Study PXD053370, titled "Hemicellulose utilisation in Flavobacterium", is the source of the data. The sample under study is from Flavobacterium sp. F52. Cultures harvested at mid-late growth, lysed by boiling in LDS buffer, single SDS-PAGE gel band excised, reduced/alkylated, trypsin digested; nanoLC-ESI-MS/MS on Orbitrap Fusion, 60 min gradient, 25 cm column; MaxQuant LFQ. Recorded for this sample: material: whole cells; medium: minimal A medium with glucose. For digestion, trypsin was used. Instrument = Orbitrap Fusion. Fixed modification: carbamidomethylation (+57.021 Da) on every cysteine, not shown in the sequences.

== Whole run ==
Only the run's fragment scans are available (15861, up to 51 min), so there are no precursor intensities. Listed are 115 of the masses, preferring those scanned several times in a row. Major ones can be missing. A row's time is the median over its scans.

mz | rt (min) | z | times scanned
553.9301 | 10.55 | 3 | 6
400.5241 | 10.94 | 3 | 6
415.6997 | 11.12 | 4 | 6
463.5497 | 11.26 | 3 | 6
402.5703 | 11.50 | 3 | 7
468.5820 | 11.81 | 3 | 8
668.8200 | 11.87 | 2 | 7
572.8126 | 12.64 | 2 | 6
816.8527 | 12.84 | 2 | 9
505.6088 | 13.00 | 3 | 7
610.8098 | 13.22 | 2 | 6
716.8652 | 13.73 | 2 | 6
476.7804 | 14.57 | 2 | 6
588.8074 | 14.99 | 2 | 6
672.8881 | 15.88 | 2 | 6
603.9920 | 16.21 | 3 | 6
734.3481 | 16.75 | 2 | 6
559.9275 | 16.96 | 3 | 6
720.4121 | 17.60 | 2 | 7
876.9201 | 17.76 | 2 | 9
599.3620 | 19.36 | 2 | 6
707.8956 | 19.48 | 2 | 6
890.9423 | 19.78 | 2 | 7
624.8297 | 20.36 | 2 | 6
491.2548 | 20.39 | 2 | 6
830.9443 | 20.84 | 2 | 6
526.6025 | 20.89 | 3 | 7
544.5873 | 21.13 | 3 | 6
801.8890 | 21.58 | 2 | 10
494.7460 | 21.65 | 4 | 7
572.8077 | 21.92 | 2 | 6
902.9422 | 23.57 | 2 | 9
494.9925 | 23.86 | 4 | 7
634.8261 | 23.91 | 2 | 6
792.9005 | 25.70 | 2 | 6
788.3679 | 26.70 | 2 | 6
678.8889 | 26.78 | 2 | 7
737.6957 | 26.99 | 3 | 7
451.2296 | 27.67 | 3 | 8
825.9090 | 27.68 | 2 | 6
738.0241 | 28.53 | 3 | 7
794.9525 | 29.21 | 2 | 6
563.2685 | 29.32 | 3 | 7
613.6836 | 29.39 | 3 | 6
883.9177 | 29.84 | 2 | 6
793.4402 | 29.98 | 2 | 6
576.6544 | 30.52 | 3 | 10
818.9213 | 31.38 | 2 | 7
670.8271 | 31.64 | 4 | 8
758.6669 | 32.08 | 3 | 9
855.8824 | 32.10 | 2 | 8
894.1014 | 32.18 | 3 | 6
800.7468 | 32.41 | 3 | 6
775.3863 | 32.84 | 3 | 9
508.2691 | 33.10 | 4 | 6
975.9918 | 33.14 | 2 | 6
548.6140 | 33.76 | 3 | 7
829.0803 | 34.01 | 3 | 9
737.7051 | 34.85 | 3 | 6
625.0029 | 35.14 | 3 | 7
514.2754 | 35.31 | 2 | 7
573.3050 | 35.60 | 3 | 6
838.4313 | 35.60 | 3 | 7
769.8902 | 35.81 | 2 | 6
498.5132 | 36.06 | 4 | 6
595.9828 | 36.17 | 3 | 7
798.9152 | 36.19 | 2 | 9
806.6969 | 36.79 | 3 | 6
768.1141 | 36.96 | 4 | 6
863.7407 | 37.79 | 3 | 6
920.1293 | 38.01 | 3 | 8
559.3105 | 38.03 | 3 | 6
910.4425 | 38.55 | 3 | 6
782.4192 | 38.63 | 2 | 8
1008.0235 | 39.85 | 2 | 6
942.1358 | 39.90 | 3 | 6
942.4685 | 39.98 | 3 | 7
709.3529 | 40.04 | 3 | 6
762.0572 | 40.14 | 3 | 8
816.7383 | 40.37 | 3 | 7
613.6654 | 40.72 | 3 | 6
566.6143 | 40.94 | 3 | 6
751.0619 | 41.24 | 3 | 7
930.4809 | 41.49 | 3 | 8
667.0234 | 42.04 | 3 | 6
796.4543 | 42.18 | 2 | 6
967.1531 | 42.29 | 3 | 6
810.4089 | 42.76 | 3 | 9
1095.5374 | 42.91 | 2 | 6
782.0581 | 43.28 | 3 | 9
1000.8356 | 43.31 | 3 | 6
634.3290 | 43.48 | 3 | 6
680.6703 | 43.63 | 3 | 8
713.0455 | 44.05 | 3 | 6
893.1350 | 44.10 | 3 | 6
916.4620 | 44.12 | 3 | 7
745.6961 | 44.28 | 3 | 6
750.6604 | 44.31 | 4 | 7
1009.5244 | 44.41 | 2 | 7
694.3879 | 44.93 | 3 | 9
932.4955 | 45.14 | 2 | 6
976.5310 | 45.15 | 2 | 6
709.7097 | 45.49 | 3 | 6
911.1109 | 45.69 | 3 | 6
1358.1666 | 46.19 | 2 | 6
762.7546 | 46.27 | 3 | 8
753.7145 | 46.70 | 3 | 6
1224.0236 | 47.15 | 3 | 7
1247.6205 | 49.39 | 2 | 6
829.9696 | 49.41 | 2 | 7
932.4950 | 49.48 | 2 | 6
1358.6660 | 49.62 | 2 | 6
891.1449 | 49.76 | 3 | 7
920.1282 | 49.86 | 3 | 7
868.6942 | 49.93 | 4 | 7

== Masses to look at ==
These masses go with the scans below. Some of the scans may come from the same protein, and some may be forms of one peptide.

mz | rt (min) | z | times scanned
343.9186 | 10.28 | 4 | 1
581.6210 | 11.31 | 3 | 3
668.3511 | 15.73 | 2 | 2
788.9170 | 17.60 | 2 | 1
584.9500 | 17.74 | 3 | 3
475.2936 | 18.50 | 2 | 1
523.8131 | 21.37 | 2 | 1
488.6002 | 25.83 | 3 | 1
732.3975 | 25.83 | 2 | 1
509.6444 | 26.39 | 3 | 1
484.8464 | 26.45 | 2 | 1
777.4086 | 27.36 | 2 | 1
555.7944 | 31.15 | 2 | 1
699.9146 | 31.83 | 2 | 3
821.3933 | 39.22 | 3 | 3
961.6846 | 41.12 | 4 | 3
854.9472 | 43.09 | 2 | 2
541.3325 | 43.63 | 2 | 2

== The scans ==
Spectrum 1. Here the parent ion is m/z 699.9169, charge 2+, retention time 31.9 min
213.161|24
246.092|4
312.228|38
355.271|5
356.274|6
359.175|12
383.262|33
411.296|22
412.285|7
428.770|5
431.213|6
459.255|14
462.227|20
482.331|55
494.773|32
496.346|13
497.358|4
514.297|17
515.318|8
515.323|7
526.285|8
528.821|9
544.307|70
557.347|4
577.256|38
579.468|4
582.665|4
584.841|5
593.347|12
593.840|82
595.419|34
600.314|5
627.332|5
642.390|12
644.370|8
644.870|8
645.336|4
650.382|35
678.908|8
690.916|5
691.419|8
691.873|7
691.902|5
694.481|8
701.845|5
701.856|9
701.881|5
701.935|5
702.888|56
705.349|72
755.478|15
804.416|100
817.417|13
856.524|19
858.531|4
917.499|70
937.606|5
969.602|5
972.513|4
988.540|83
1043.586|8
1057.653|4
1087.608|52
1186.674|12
Peak identities:
b2	213.161
b3	312.228
int. LVVA	383.262
b4	411.296
y8^2+	459.255
y4	462.227
b5	482.331
y9^2+	494.773
y10^2+	544.307
y5	577.256
y11-H2O^2+	584.841
y11^2+	593.840
b6	595.419
y12^2+	650.382
prec-H2O^2+	690.916
b7	694.481
y6	705.349
y7	804.416
y8	917.499
b9	937.606
y9	988.540
y10	1087.608
y11	1186.674
Matches:
#1 VLVVALVKDEASR	0.99
Source protein: DUF4136 domain-containing protein (NU08_2016, A0A444W0G5, Flavobacterium anhuiense)

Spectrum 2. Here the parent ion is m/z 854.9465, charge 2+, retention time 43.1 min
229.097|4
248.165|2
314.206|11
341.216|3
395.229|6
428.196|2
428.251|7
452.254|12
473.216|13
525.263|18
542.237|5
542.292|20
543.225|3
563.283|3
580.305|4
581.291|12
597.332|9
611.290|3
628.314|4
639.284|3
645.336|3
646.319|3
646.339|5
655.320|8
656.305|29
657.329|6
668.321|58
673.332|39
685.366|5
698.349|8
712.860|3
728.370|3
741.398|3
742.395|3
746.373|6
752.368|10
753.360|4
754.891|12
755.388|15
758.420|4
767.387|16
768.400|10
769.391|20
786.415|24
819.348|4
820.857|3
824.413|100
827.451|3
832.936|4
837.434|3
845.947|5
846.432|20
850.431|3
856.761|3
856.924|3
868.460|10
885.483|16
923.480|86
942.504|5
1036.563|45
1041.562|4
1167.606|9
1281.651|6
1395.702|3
Peak identities:
int. LIN	341.216
y3	395.229
y5-H2O	563.283
y5	581.291
a6	645.336
b6-H2O	655.320
b6-NH3	656.305
y6	668.321
b6	673.332
a7	758.420
y7	767.387
b7-H2O	768.400
b7-NH3	769.391
b7	786.415
y8	824.413
prec-H2O^2+	845.947
prec-NH3^2+	846.432
b8-NH3	868.460
b8	885.483
y9	923.480
b9	942.504
y10	1036.563
Matches:
#1 ALINNM[Oxidation]IVGVSEGFTK	0.99
Source protein: a variant or close relative of Large ribosomal subunit protein uL6 (rplF, A0A444VWE7, Flavobacterium anhuiense)

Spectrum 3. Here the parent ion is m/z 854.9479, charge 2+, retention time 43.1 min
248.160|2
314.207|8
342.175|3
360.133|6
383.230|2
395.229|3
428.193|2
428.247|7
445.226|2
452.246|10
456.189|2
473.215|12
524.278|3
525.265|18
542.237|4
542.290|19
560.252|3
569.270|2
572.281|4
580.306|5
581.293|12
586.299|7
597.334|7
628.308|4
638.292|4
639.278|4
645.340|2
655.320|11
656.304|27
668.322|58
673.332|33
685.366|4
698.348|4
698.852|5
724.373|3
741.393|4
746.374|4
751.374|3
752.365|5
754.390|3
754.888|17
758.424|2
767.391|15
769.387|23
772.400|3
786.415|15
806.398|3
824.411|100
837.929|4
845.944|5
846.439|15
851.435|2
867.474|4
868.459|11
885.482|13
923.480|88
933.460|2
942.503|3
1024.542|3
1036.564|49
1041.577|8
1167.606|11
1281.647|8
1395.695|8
The same precursor as scan 2 and at about the same time. Shared peaks include that scan's b9, y3, y5, y6, y7, y8, y9 and y10.
Peak identities:
y2	248.160
int. INN	342.175
y3	395.229
y4	452.246
y5	581.293
a6	645.340
b6-H2O	655.320
b6-NH3	656.304
y6	668.322
b6	673.332
a7	758.424
y7	767.391
b7-NH3	769.387
b7	786.415
y8-H2O	806.398
y8	824.411
prec-H2O^2+	845.944
prec-NH3^2+	846.439
b8-H2O	867.474
b8-NH3	868.459
b8	885.482
y9	923.480
b9	942.503
b10-NH3	1024.542
y10	1036.564
b10	1041.577
Matches:
#1 ALINNM[Oxidation]IVGVSEGFTK	0.99
Source protein: a variant or close relative of Large ribosomal subunit protein uL6 (rplF, A0A444VWE7, Flavobacterium anhuiense)

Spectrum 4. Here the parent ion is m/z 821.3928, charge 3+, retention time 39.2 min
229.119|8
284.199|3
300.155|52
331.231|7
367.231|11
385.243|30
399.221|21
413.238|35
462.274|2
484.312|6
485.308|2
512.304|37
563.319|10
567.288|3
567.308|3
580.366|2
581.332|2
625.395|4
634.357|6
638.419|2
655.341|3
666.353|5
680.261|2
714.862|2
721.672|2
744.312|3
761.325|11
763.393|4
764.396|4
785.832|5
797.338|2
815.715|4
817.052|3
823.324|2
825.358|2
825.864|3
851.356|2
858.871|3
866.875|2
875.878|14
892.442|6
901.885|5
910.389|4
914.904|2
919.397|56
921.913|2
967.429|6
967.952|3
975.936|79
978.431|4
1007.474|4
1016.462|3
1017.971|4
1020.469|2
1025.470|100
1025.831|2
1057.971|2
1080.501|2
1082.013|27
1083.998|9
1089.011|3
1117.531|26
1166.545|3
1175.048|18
Peak identities:
b2	229.119
b3	300.155
y3	331.231
a4	385.243
int. DAIV	399.221
b4	413.238
y4	462.274
a5	484.312
b5	512.304
b6	625.395
y13^2+	761.325
prec-NH3^3+	815.715
y14^2+	825.358
y14^2+ iso1	825.864
y15-H2O^2+	866.875
y15^2+	875.878
y8	892.442
y16-H2O^2+	910.389
y16^2+	919.397
y17-NH3^2+	967.429
y17^2+	975.936
y9	1007.474
y18-H2O^2+	1016.462
y18^2+	1025.470
b19-NH3^2+	1057.971
y19^2+	1082.013
y20^2+	1117.531
y21-NH3^2+	1166.545
y21^2+	1175.048
Matches:
#1 IDAIVISTQHDDFDTEAEMLAK	0.99
Source protein: S-adenosylmethionine synthase (metK, A0AAC9GIJ6, Flavobacterium anhuiense)

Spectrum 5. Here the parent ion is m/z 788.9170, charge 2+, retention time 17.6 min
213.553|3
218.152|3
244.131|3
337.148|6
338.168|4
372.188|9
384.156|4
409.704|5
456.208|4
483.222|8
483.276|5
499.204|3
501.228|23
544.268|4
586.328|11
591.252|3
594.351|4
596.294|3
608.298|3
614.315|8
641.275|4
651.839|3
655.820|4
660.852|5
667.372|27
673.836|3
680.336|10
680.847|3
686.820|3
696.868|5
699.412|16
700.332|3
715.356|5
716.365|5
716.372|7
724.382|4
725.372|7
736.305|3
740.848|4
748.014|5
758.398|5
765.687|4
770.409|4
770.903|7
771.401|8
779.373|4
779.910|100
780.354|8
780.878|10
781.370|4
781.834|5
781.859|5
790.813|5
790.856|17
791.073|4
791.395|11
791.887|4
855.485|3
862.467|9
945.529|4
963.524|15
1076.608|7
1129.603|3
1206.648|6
Peak identities:
y2	218.152
b3	372.188
b4-H2O	483.222
b4	501.228
y5	586.328
b5-H2O	596.294
b5	614.315
y11^2+	667.372
b11^2+	680.336
y6	699.412
b6	715.356
prec-H2O^2+	779.910
y7	862.467
y8-H2O	945.529
y8	963.524
y9	1076.608
b9-H2O	1129.603
Matches:
#1 ENKEITYLRPDAK	0.99
Source protein: S-adenosylmethionine synthase (metK, A0AAC9GIJ6, Flavobacterium anhuiense)

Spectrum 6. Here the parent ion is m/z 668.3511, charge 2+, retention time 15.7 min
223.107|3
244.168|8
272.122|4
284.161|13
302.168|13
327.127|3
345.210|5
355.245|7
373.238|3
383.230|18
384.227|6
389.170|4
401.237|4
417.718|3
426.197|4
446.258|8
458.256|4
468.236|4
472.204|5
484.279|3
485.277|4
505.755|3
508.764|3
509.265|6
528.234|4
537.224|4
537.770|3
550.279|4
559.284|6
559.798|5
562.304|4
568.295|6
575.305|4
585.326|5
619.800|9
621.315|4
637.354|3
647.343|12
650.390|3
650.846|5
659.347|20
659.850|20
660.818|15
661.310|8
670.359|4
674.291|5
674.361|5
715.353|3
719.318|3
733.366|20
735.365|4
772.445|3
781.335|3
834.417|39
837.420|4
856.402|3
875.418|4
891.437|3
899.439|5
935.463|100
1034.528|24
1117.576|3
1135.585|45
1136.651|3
Peak identities:
y2	244.168
b3-H2O	284.161
b3	302.168
y3	345.210
b4-H2O	383.230
b4	401.237
y8^2+	417.718
y4	446.258
y9^2+	468.236
b5-H2O	484.279
y10-H2O^2+	508.764
y10-NH3^2+	509.265
y11-H2O^2+	559.284
y11^2+	568.295
y5	575.305
b6-H2O	585.326
prec-H2O^2+	659.347
prec-NH3^2+	659.850
y7-H2O	715.353
y7	733.366
y8	834.417
y9	935.463
y10	1034.528
y11-H2O	1117.576
y11	1135.585
Matches:
#1 TVTVTTSAETTPK	0.99
Source protein: DUF1573 domain containing protein (NU08_0117, A0A444W464, Flavobacterium anhuiense)

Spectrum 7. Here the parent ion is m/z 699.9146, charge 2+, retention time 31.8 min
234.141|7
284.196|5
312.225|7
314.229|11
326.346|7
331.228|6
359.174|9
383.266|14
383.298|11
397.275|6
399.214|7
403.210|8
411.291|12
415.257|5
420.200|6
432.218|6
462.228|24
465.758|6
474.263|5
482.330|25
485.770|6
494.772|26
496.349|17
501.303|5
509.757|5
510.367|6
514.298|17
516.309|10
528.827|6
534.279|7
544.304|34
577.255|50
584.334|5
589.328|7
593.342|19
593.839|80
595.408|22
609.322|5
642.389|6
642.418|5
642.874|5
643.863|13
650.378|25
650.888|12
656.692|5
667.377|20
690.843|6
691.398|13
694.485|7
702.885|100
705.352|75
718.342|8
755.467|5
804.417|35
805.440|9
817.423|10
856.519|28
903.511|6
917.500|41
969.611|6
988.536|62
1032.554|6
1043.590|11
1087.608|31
The same precursor as scan 1 and at about the same time. The peaks in common include scan 1's y7, y8, y9, y9^2+, y10, y10^2+, y11^2+ and y12^2+.
Peak identities:
int. VAL	284.196
b3	312.225
a4	383.298
b4	411.291
y4	462.228
b5	482.330
y9-H2O^2+	485.770
y9^2+	494.772
y10^2+	544.304
y5	577.255
y11^2+	593.839
b6	595.408
y12^2+	650.378
prec-NH3^2+	691.398
b7	694.485
y6	705.352
y7	804.417
y8	917.500
y9	988.536
y10	1087.608
Matches:
#1 VLVVALVKDEASR	0.99
Source protein: DUF4136 domain-containing protein (NU08_2016, A0A444W0G5, Flavobacterium anhuiense)

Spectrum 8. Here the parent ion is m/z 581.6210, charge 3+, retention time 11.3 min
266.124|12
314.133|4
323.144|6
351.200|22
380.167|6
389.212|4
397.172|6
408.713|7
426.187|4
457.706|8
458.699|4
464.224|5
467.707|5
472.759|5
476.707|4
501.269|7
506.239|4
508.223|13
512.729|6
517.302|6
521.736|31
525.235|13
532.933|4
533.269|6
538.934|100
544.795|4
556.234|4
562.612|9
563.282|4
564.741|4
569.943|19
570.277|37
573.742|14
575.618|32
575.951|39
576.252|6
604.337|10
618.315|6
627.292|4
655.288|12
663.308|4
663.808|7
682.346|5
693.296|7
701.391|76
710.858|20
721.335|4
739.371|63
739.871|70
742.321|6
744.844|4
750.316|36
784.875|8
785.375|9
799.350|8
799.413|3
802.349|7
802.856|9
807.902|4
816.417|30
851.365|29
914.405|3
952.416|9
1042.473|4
Peak identities:
b3	266.124
b4	323.144
y6^2+	351.200
b5	380.167
y3	389.212
y7^2+	408.713
b11^2+	464.224
y8^2+	472.759
y9^2+	501.269
b7	508.223
b12-H2O^2+	512.729
y4	517.302
b12^2+	521.736
y16^3+	538.934
y10^2+	544.795
y17^3+	562.612
prec-H2O^3+	575.618
prec-NH3^3+	575.951
y5	604.337
y11^2+	618.315
b8	655.288
y13^2+	682.346
y6	701.391
y14^2+	710.858
y15^2+	739.371
y15^2+ iso1	739.871
b9	742.321
b17^2+	784.875
b17^2+ iso1	785.375
b10	799.350
y16^2+	807.902
y7	816.417
b12	1042.473
Matches:
#1 GAHGGGAFSGKDPSKVDR	0.99
Source protein: S-adenosylmethionine synthase (metK, A0AAC9GIJ6, Flavobacterium anhuiense)

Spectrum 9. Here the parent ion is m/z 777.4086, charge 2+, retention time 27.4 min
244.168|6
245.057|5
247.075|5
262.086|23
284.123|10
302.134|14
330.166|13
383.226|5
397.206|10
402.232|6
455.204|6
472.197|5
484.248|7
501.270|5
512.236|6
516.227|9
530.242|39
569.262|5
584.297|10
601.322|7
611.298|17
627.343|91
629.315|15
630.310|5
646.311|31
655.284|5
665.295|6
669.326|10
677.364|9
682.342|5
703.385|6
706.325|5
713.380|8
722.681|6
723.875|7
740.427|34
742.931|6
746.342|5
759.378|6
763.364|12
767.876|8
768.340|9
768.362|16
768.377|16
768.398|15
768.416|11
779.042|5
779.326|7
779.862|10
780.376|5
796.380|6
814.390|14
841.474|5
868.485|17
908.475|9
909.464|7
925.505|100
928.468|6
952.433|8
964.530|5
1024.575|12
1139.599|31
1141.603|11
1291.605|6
Peak identities:
b3-H2O	284.123
b3	302.134
int. TID	330.166
b4-H2O	397.206
y4	402.232
b5-H2O	512.236
b5	530.242
b6-H2O	611.298
y6	627.343
b6	629.315
y13^2+	677.364
y7	740.427
prec-H2O^2+	768.398
b8-H2O	796.380
b8	814.390
y8	868.485
y9-NH3	908.475
b9-H2O	909.464
y9	925.505
y10	1024.575
y11	1139.599
Matches:
#1 AETIDVGQIPQGTPK	0.99
Source protein: DUF1573 domain containing protein (NU08_0117, A0A444W464, Flavobacterium anhuiense)

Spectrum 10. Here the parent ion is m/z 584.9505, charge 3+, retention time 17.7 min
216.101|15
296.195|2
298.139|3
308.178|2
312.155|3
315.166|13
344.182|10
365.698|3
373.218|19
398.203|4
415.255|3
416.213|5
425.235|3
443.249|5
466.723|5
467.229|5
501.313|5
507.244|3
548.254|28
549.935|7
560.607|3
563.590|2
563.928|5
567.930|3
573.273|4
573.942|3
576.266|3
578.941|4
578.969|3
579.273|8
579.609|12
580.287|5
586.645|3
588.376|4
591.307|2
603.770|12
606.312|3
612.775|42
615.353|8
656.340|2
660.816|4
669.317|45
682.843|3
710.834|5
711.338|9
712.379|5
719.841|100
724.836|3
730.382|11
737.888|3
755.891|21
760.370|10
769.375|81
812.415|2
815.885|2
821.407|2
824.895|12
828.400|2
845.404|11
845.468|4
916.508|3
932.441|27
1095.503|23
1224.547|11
Peak identities:
b2	216.101
b3-NH3	298.139
y5^2+	308.178
b3	315.166
int. TLE	344.182
y6^2+	365.698
y3	373.218
b4-H2O	398.203
b4	416.213
int. VTLE	443.249
y8^2+	466.723
y4	501.313
int. TLEY	507.244
y9^2+	548.254
prec-H2O^3+	578.941
prec-NH3^3+	579.273
prec-NH3^3+ iso1	579.609
y10-H2O^2+	603.770
y10^2+	612.775
y5	615.353
y11^2+	669.317
y12-H2O^2+	710.834
y6-H2O	712.379
y12^2+	719.841
y6	730.382
y13-H2O^2+	760.370
y13^2+	769.375
b7	821.407
y14-NH3^2+	824.895
y7	845.404
y8	932.441
y9	1095.503
y10	1224.547
Matches:
#1 SQVTLEYSDDNKPTR	0.99
Source protein: S-adenosylmethionine synthase (metK, A0AAC9GIJ6, Flavobacterium anhuiense)

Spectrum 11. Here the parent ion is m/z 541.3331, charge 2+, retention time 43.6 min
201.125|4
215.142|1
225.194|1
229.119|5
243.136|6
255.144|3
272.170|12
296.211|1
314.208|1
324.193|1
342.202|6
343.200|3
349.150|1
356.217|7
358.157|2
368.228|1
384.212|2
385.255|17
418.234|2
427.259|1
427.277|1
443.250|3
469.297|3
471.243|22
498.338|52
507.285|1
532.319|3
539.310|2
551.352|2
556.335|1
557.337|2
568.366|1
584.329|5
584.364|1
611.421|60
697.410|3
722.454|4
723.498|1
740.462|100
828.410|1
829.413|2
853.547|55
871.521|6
Peak identities:
a2	201.125
b2	229.119
y2-NH3	255.144
y2	272.170
a3	314.208
b3-H2O	324.193
b3	342.202
int. IIE	356.217
y3-NH3	368.228
y3	385.255
y7^2+	427.277
a4	443.250
int. IIEI	469.297
b4	471.243
y4	498.338
a5	556.335
b5	584.329
y5	611.421
b6	697.410
y6-H2O	722.454
y6	740.462
y7	853.547
Matches:
#1 DIIEILIPR	0.99
Source protein: S-adenosylmethionine synthase (metK, A0AAC9GIJ6, Flavobacterium anhuiense)

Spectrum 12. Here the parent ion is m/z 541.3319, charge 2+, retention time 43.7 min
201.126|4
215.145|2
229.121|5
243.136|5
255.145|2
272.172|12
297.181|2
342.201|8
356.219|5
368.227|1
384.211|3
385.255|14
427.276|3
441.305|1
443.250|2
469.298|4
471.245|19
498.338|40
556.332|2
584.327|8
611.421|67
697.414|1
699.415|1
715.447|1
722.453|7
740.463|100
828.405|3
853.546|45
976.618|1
The same precursor as scan 11 and at about the same time. Shared peaks include that scan's b6, y2, y3, y4, y5, y6, y7 and y7^2+.
Peak identities:
a2	201.126
y2-NH3	255.145
y2	272.172
b3	342.201
int. IIE	356.219
y3-NH3	368.227
y3	385.255
y7^2+	427.276
a4	443.250
int. IIEI	469.298
b4	471.245
y4	498.338
a5	556.332
b5	584.327
y5	611.421
b6	697.414
y6-H2O	722.453
y6	740.463
y7	853.546
Matches:
#1 DIIEILIPR	0.99
Source protein: S-adenosylmethionine synthase (metK, A0AAC9GIJ6, Flavobacterium anhuiense)

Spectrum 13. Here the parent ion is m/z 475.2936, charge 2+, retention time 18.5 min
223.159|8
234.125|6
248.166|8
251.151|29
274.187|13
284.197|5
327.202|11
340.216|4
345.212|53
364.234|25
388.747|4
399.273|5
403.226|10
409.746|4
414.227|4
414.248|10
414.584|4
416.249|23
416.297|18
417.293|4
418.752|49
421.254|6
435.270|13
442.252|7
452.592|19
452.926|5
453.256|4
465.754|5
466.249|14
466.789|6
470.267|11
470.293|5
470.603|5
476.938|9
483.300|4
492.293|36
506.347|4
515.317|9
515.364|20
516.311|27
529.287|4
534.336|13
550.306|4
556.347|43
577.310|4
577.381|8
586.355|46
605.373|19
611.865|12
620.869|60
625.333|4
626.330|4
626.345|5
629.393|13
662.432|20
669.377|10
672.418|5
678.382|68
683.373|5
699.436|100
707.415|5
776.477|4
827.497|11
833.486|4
Peak identities:
b2	251.151
int. LAV	284.197
y3-H2O	327.202
y3	345.212
b3	364.234
y8-H2O^2+	409.746
y4	416.249
y8^2+	418.752
int. HLAV	421.254
b4	435.270
a5	506.347
y5	515.317
b5	534.336
a6	577.381
y6	586.355
b6	605.373
y7	699.436
Matches:
#1 LHLAVAPTK	0.99
Source protein: Ribosomal RNA small subunit methyltransferase E (NU08_0523, A0A444W5T4, Flavobacterium anhuiense)

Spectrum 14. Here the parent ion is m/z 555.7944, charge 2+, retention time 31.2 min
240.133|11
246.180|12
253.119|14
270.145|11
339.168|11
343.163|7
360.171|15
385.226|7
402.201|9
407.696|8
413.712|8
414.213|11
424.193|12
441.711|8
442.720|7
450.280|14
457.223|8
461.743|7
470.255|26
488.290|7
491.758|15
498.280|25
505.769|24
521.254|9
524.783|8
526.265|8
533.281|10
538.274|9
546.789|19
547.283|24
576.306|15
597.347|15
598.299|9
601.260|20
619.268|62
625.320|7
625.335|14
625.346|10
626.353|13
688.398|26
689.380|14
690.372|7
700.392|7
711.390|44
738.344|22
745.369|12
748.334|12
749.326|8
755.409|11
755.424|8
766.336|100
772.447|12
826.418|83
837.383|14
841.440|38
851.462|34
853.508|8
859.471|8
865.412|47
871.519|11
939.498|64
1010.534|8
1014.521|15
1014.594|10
Peak identities:
y2	246.180
b2-NH3	253.119
b2	270.145
b3-H2O	339.168
prec-H2O^2+	546.789
prec-NH3^2+	547.283
b5-H2O	601.260
b5	619.268
a6	738.344
b6-H2O	748.334
b6	766.336
y7	841.440
b7	865.412
Matches:
#1 [Delta:H(2)C(2)]-DKSFDFVVK	0.80
Source protein: Large ribosomal subunit protein uL11 (rplK, A0AAC9GGT5, Flavobacterium anhuiense), if the peptide is right

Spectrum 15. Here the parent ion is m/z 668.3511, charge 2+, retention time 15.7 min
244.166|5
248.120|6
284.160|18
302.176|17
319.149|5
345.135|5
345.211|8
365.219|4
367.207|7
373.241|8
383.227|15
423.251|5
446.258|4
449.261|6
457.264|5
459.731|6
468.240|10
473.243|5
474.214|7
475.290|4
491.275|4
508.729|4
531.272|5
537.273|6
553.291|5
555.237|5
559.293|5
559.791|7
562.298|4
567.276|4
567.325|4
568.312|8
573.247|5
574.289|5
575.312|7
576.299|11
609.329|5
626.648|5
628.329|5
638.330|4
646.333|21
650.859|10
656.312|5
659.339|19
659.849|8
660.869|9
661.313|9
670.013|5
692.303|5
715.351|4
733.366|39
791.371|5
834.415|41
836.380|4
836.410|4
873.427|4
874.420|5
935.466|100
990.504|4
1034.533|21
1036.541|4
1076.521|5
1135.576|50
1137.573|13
Same precursor as scan 6 and at about the same time. Recurring here: scan 6's y4, y5, y7, y8, y9, y9^2+, y10 and y11.
Peak identities:
y2	244.166
b3-H2O	284.160
b3	302.176
y3	345.211
b4-H2O	383.227
y4	446.258
y9-NH3^2+	459.731
y9^2+	468.240
y11-H2O^2+	559.293
y11-NH3^2+	559.791
y5	575.312
y6-H2O	628.329
y6	646.333
prec-H2O^2+	659.339
prec-NH3^2+	659.849
y7-H2O	715.351
y7	733.366
y8	834.415
y9	935.466
y10	1034.533
y11	1135.576
Matches:
#1 TVTVTTSAETTPK	0.99
Source protein: DUF1573 domain containing protein (NU08_0117, A0A444W464, Flavobacterium anhuiense)

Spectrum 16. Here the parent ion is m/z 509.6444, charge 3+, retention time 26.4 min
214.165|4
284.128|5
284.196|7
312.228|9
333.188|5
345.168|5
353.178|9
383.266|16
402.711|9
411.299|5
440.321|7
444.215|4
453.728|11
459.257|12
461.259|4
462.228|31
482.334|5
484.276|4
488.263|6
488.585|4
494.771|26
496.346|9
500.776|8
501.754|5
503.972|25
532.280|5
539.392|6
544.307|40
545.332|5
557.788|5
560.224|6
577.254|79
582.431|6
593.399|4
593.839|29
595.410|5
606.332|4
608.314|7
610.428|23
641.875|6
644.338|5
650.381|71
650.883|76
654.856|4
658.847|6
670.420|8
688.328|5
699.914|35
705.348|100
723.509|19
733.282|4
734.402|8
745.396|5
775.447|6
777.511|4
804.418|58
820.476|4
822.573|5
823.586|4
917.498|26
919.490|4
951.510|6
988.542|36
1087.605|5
Relative to scan 1, the neutral mass is about 128.09 Da heavier. Shared peaks include that scan's y8, y8^2+, y9, y9^2+, y10, y10^2+, y11^2+ and y12^2+. Moved by the same mass: scan 1's b3 to 440.321 (b4 here), b4 to 539.392 (b5 here), b5 to 610.428 (b6 here), b6 to 723.509 (b7 here), b7 to 822.573 (b8 here).
Peak identities:
int. VAL	284.196
int. VLV	312.228
y3	333.188
y6^2+	353.178
int. LVVA	383.266
y7^2+	402.711
b4	440.321
y4-H2O	444.215
y8^2+	459.257
y4	462.228
y9^2+	494.771
prec-NH3^3+	503.972
b5	539.392
y10^2+	544.307
y5-NH3	560.224
y5	577.254
a6	582.431
b6-NH3	593.399
y11^2+	593.839
b6	610.428
y12-NH3^2+	641.875
y12^2+	650.381
y12^2+ iso1	650.883
y6-NH3	688.328
y13^2+	699.914
y6	705.348
b7	723.509
y7	804.418
b8	822.573
y8	917.498
y9	988.542
y10	1087.605
Matches:
#1 KVLVVALVKDEASR	0.99
Source protein: DUF4136 domain-containing protein (NU08_2016, A0A444W0G5, Flavobacterium anhuiense)

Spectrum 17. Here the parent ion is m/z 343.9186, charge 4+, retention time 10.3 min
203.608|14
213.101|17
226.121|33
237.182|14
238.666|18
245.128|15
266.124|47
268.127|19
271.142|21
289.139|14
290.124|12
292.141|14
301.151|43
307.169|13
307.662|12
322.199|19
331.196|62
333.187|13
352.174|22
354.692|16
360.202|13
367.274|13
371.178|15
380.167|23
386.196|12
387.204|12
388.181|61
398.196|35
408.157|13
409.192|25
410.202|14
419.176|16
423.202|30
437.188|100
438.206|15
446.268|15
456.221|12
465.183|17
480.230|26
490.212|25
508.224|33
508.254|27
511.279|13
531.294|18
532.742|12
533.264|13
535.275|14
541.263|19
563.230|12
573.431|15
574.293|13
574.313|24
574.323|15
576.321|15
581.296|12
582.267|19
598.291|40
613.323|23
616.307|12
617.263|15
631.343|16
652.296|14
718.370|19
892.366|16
Against scan 8, the neutral mass is about 370.20 Da lighter. The peaks in common include that scan's b3, b5 and b7. Moved by the same mass: that scan's y6 to 331.196 (y3 here).
Peak identities:
b3	266.124
int. GKD	301.151
y6-H2O^2+	307.169
y6-NH3^2+	307.662
y3	331.196
a5	352.174
b5	380.167
int. SGKD	388.181
a6	409.192
b6-H2O	419.176
b6	437.188
a7	480.230
b7-H2O	490.212
b7	508.224
y5	574.323
y6-H2O	613.323
y6	631.343
y7	718.370
Matches:
#1 GAHGGGAFSGKDPSK	0.99
Source protein: S-adenosylmethionine synthase (metK, A0AAC9GIJ6, Flavobacterium anhuiense)

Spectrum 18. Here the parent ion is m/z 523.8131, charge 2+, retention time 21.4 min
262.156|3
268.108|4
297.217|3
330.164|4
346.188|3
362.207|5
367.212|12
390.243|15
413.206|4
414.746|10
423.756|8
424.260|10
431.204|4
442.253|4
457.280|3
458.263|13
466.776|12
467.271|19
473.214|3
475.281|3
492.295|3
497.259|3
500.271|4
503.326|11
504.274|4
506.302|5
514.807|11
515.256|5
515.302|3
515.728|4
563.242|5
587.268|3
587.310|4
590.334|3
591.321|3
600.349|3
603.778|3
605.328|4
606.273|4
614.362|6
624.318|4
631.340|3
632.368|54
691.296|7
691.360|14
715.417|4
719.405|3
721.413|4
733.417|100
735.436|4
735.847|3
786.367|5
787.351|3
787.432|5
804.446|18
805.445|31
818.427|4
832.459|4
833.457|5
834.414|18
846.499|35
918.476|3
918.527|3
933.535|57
Peak identities:
int. EIS	330.164
y6^2+	367.212
y3	390.243
y7-H2O^2+	414.746
y7^2+	423.756
y8-H2O^2+	458.263
y8^2+	467.271
y4	503.326
prec-H2O^2+	514.807
prec-NH3^2+	515.302
y5-H2O	614.362
y5	632.368
y6	733.417
y7	846.499
y8	933.535
Matches:
#1 ISLTEISRK	0.99

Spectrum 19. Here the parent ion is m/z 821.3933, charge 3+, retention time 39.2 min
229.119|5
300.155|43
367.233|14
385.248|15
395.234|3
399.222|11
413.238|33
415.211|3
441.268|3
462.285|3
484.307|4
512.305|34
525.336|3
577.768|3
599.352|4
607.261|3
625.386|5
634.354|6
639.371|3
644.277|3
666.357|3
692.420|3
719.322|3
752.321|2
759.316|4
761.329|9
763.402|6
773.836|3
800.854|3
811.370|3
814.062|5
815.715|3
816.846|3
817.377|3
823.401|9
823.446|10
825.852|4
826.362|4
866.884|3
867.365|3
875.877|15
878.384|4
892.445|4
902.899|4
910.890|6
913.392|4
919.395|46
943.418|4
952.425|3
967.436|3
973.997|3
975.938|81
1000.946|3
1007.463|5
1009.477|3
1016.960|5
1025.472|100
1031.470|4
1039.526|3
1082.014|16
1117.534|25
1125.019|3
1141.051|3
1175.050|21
The same precursor as scan 4 and at about the same time. The peaks in common include scan 4's y13^2+, y15^2+, y16^2+, y17^2+, y18^2+, y19^2+, y20^2+ and y21^2+.
Peak identities:
b2	229.119
b3	300.155
b4-H2O	395.234
int. DAIV	399.222
b4	413.238
a5	484.307
b5	512.305
y10^2+	577.768
b6	625.386
y13-H2O^2+	752.321
y13^2+	761.329
prec-NH3^3+	815.715
y14-NH3^2+	816.846
y15-H2O^2+	866.884
y15-NH3^2+	867.365
y15^2+	875.877
y8	892.445
y16-NH3^2+	910.890
y16^2+	919.395
y17-NH3^2+	967.436
y17^2+	975.938
b18^2+	1000.946
y9	1007.463
y18-NH3^2+	1016.960
y18^2+	1025.472
y19^2+	1082.014
y20^2+	1117.534
y21^2+	1175.050
Matches:
#1 IDAIVISTQHDDFDTEAEMLAK	0.98
Source protein: S-adenosylmethionine synthase (metK, A0AAC9GIJ6, Flavobacterium anhuiense)

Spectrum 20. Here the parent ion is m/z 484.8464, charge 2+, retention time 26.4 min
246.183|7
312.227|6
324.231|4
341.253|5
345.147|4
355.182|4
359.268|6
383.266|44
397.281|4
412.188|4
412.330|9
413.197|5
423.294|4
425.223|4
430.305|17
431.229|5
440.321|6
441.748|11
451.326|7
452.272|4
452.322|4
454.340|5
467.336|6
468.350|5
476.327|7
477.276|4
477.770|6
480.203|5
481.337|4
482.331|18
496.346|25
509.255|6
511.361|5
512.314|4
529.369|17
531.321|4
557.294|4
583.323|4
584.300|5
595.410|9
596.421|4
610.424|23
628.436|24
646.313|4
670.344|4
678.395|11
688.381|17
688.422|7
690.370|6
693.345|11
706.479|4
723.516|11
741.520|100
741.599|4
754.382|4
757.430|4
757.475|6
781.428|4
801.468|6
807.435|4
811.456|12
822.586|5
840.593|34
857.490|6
Relative to scan 16, the neutral mass is about 558.23 Da lighter. Shared peaks include that scan's b4, b6, b7 and b8. Moved by the same mass: that scan's y7 to 246.183 (y2 here), y8 to 359.268 (y3 here), y9 to 430.305 (y4 here), y10 to 529.369 (y5 here).
Peak identities:
y2	246.183
int. VLV	312.227
b3-NH3	324.231
b3	341.253
y3	359.268
int. LVVA	383.266
a4	412.330
b4-NH3	423.294
y4	430.305
b4	440.321
prec-NH3^2+	476.327
y5	529.369
b6	610.424
y6	628.436
b7-NH3	706.479
b7	723.516
y7	741.520
b8	822.586
y8	840.593
Matches:
#1 KVLVVALVK	0.99
Source protein: DUF4136 domain-containing protein (NU08_2016, A0A444W0G5, Flavobacterium anhuiense)

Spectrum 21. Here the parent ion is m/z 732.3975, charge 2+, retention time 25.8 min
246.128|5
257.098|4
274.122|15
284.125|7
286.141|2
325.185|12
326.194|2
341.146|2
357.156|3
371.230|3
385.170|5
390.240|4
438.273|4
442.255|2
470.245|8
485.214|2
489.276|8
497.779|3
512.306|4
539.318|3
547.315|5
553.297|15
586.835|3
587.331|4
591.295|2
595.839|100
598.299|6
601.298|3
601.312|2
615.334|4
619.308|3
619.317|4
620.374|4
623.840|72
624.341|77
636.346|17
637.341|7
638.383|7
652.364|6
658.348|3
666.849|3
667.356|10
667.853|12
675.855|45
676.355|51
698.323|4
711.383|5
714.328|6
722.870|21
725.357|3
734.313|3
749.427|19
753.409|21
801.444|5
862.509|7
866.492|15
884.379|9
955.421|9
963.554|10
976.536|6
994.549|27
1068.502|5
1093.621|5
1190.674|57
Peak identities:
a2	246.128
b2	274.122
int. PVQ	325.185
int. CPV	357.156
b4	470.245
int. CPVQ	485.214
y8^2+	497.779
int. PVQIT	539.318
y9^2+	547.315
y4	553.297
y10-H2O^2+	586.835
y10-NH3^2+	587.331
y10^2+	595.839
b5	598.299
int. PVQITV	638.383
y5	652.364
y11-H2O^2+	666.849
y11^2+	675.855
y11^2+ iso1	676.355
b6	711.383
y6	753.409
y7	866.492
y8-H2O	976.536
y8	994.549
y9	1093.621
y10	1190.674
Matches:
#1 ICPVQITVYKDK	0.99
Source protein: Large ribosomal subunit protein uL11 (rplK, A0AAC9GGT5, Flavobacterium anhuiense)
Further peaks fit a co-eluting peptide: ESPGETIIFEGRK, 2+, precursor 731.88. Ions: y4 489.276, y5 636.346, b7 714.328, y6 749.427, y7 862.509, y8 963.554

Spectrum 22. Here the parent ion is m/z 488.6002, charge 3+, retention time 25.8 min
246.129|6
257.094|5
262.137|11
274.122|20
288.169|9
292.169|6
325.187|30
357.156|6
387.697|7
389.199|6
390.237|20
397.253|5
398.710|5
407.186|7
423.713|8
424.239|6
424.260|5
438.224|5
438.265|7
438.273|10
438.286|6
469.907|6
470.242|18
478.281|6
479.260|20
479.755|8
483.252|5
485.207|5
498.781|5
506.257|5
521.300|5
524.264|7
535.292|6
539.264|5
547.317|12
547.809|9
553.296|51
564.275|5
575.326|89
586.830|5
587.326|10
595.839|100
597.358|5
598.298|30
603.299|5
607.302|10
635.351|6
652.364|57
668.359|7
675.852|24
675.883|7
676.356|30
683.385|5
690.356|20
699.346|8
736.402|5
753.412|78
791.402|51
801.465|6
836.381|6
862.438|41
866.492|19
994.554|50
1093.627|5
Same neutral mass as scan 21, in a different charge state and at about the same time. Shared peaks include scan 21's y5, y6, y7, y8, y9, y9^2+, y10^2+ and y11^2+.
Peak identities:
a2	246.129
y2	262.137
b2	274.122
int. PVQ	325.187
int. CPV	357.156
y3	390.237
int. PVQI	438.273
b4	470.242
int. VYKD	506.257
y4-H2O	535.292
y9^2+	547.317
y4	553.296
y10-H2O^2+	586.830
y10-NH3^2+	587.326
y10^2+	595.839
b5	598.298
y5	652.364
y11^2+	675.852
y11^2+ iso1	676.356
y6	753.412
y7	866.492
y8	994.554
y9	1093.627
Matches:
#1 ICPVQITVYKDK	0.99
Source protein: Large ribosomal subunit protein uL11 (rplK, A0AAC9GGT5, Flavobacterium anhuiense)

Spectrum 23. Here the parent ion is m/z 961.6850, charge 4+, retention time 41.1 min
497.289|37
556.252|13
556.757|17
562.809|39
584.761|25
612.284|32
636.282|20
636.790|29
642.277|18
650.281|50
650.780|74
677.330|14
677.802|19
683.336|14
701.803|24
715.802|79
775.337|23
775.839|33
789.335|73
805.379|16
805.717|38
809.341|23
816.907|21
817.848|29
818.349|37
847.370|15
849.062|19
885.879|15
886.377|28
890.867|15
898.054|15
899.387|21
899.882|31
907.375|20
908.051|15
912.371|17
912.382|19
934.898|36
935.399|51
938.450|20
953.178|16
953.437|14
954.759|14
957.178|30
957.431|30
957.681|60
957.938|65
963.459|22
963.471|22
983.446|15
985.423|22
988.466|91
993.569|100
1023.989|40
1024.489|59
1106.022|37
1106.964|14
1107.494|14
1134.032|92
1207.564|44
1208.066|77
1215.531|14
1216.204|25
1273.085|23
Peak identities:
y9^2+	497.289
b11^2+	556.252
b11^2+ iso1	556.757
b12^2+	584.761
b13^2+	650.281
b13^2+ iso1	650.780
b6	683.336
b14^2+	715.802
b15^2+	789.335
y21^3+	805.379
y21^3+ iso1	805.717
b16-NH3^2+	809.341
b16^2+	817.848
b16^2+ iso1	818.349
y22^3+	849.062
b17-NH3^2+	890.867
b18^2+	934.898
b18^2+ iso1	935.399
prec-H2O^4+	957.178
prec-NH3^4+	957.431
prec-NH3^4+ iso1	957.681
prec-NH3^4+ iso2	957.938
b10	983.446
b19^2+	985.423
y17^2+	988.466
y9	993.569
y18^2+	1023.989
y18^2+ iso1	1024.489
b21^2+	1106.964
y20^2+	1134.032
y21^2+	1207.564
y21^2+ iso1	1208.066
y33^3+	1215.531
y22^2+	1273.085
Matches:
#1 AKPEEQGAGDQGMMFGYATNETENFM[Oxidation]PLALDLSHK	0.90
Source protein: S-adenosylmethionine synthase (metK, A0AAC9GIJ6, Flavobacterium anhuiense)

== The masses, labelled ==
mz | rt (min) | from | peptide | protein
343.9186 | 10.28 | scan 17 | GAHGGGAFSGKDPSK | metK
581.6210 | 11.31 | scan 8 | GAHGGGAFSGKDPSKVDR | metK
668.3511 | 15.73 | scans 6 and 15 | TVTVTTSAETTPK | DUF1573 domain containing protein (A0A444W464)
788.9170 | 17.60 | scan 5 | ENKEITYLRPDAK | metK
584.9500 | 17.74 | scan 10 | SQVTLEYSDDNKPTR | metK
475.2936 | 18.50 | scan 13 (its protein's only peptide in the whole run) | LHLAVAPTK | Ribosomal RNA small subunit methyltransferase E (A0A444W5T4) (rests on one peptide)
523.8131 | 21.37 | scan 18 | ISLTEISRK | -
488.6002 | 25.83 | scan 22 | ICPVQITVYKDK | rplK
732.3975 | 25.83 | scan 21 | ICPVQITVYKDK | rplK
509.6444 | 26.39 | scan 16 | KVLVVALVKDEASR | DUF4136 domain-containing protein (A0A444W0G5)
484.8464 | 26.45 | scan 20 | KVLVVALVK | DUF4136 domain-containing protein (A0A444W0G5)
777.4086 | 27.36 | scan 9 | AETIDVGQIPQGTPK | DUF1573 domain containing protein (A0A444W464)
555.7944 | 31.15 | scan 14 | [Delta:H(2)C(2)]-DKSFDFVVK (uncertain) | rplK, if the peptide is right
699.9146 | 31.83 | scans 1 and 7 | VLVVALVKDEASR | DUF4136 domain-containing protein (A0A444W0G5)
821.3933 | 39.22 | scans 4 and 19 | IDAIVISTQHDDFDTEAEMLAK | metK
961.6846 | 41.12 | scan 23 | AKPEEQGAGDQGMMFGYATNETENFM[Oxidation]PLALDLSHK | metK
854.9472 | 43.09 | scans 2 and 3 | ALINNM[Oxidation]IVGVSEGFTK | a variant or close relative of rplF
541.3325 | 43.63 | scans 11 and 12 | DIIEILIPR | metK

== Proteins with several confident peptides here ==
- Scans 1, 7, 16 and 20: 3 peptides of DUF4136 domain-containing protein (NU08_2016, A0A444W0G5, Flavobacterium anhuiense). These scans cover residues 41-54 of its 212 residues.
- Scans 4, 5, 8, 10, 11, 12, 17, 19 and 23: 7 peptides of S-adenosylmethionine synthase (metK, A0AAC9GIJ6, Flavobacterium anhuiense). These scans cover residues 109-143, 154-203, 207-215 and 266-283 of its 416 residues.
- Scans 6, 9 and 15: 2 peptides of DUF1573 domain containing protein (NU08_0117, A0A444W464, Flavobacterium anhuiense). These scans cover residues 45-59 and 117-129 of its 138 residues.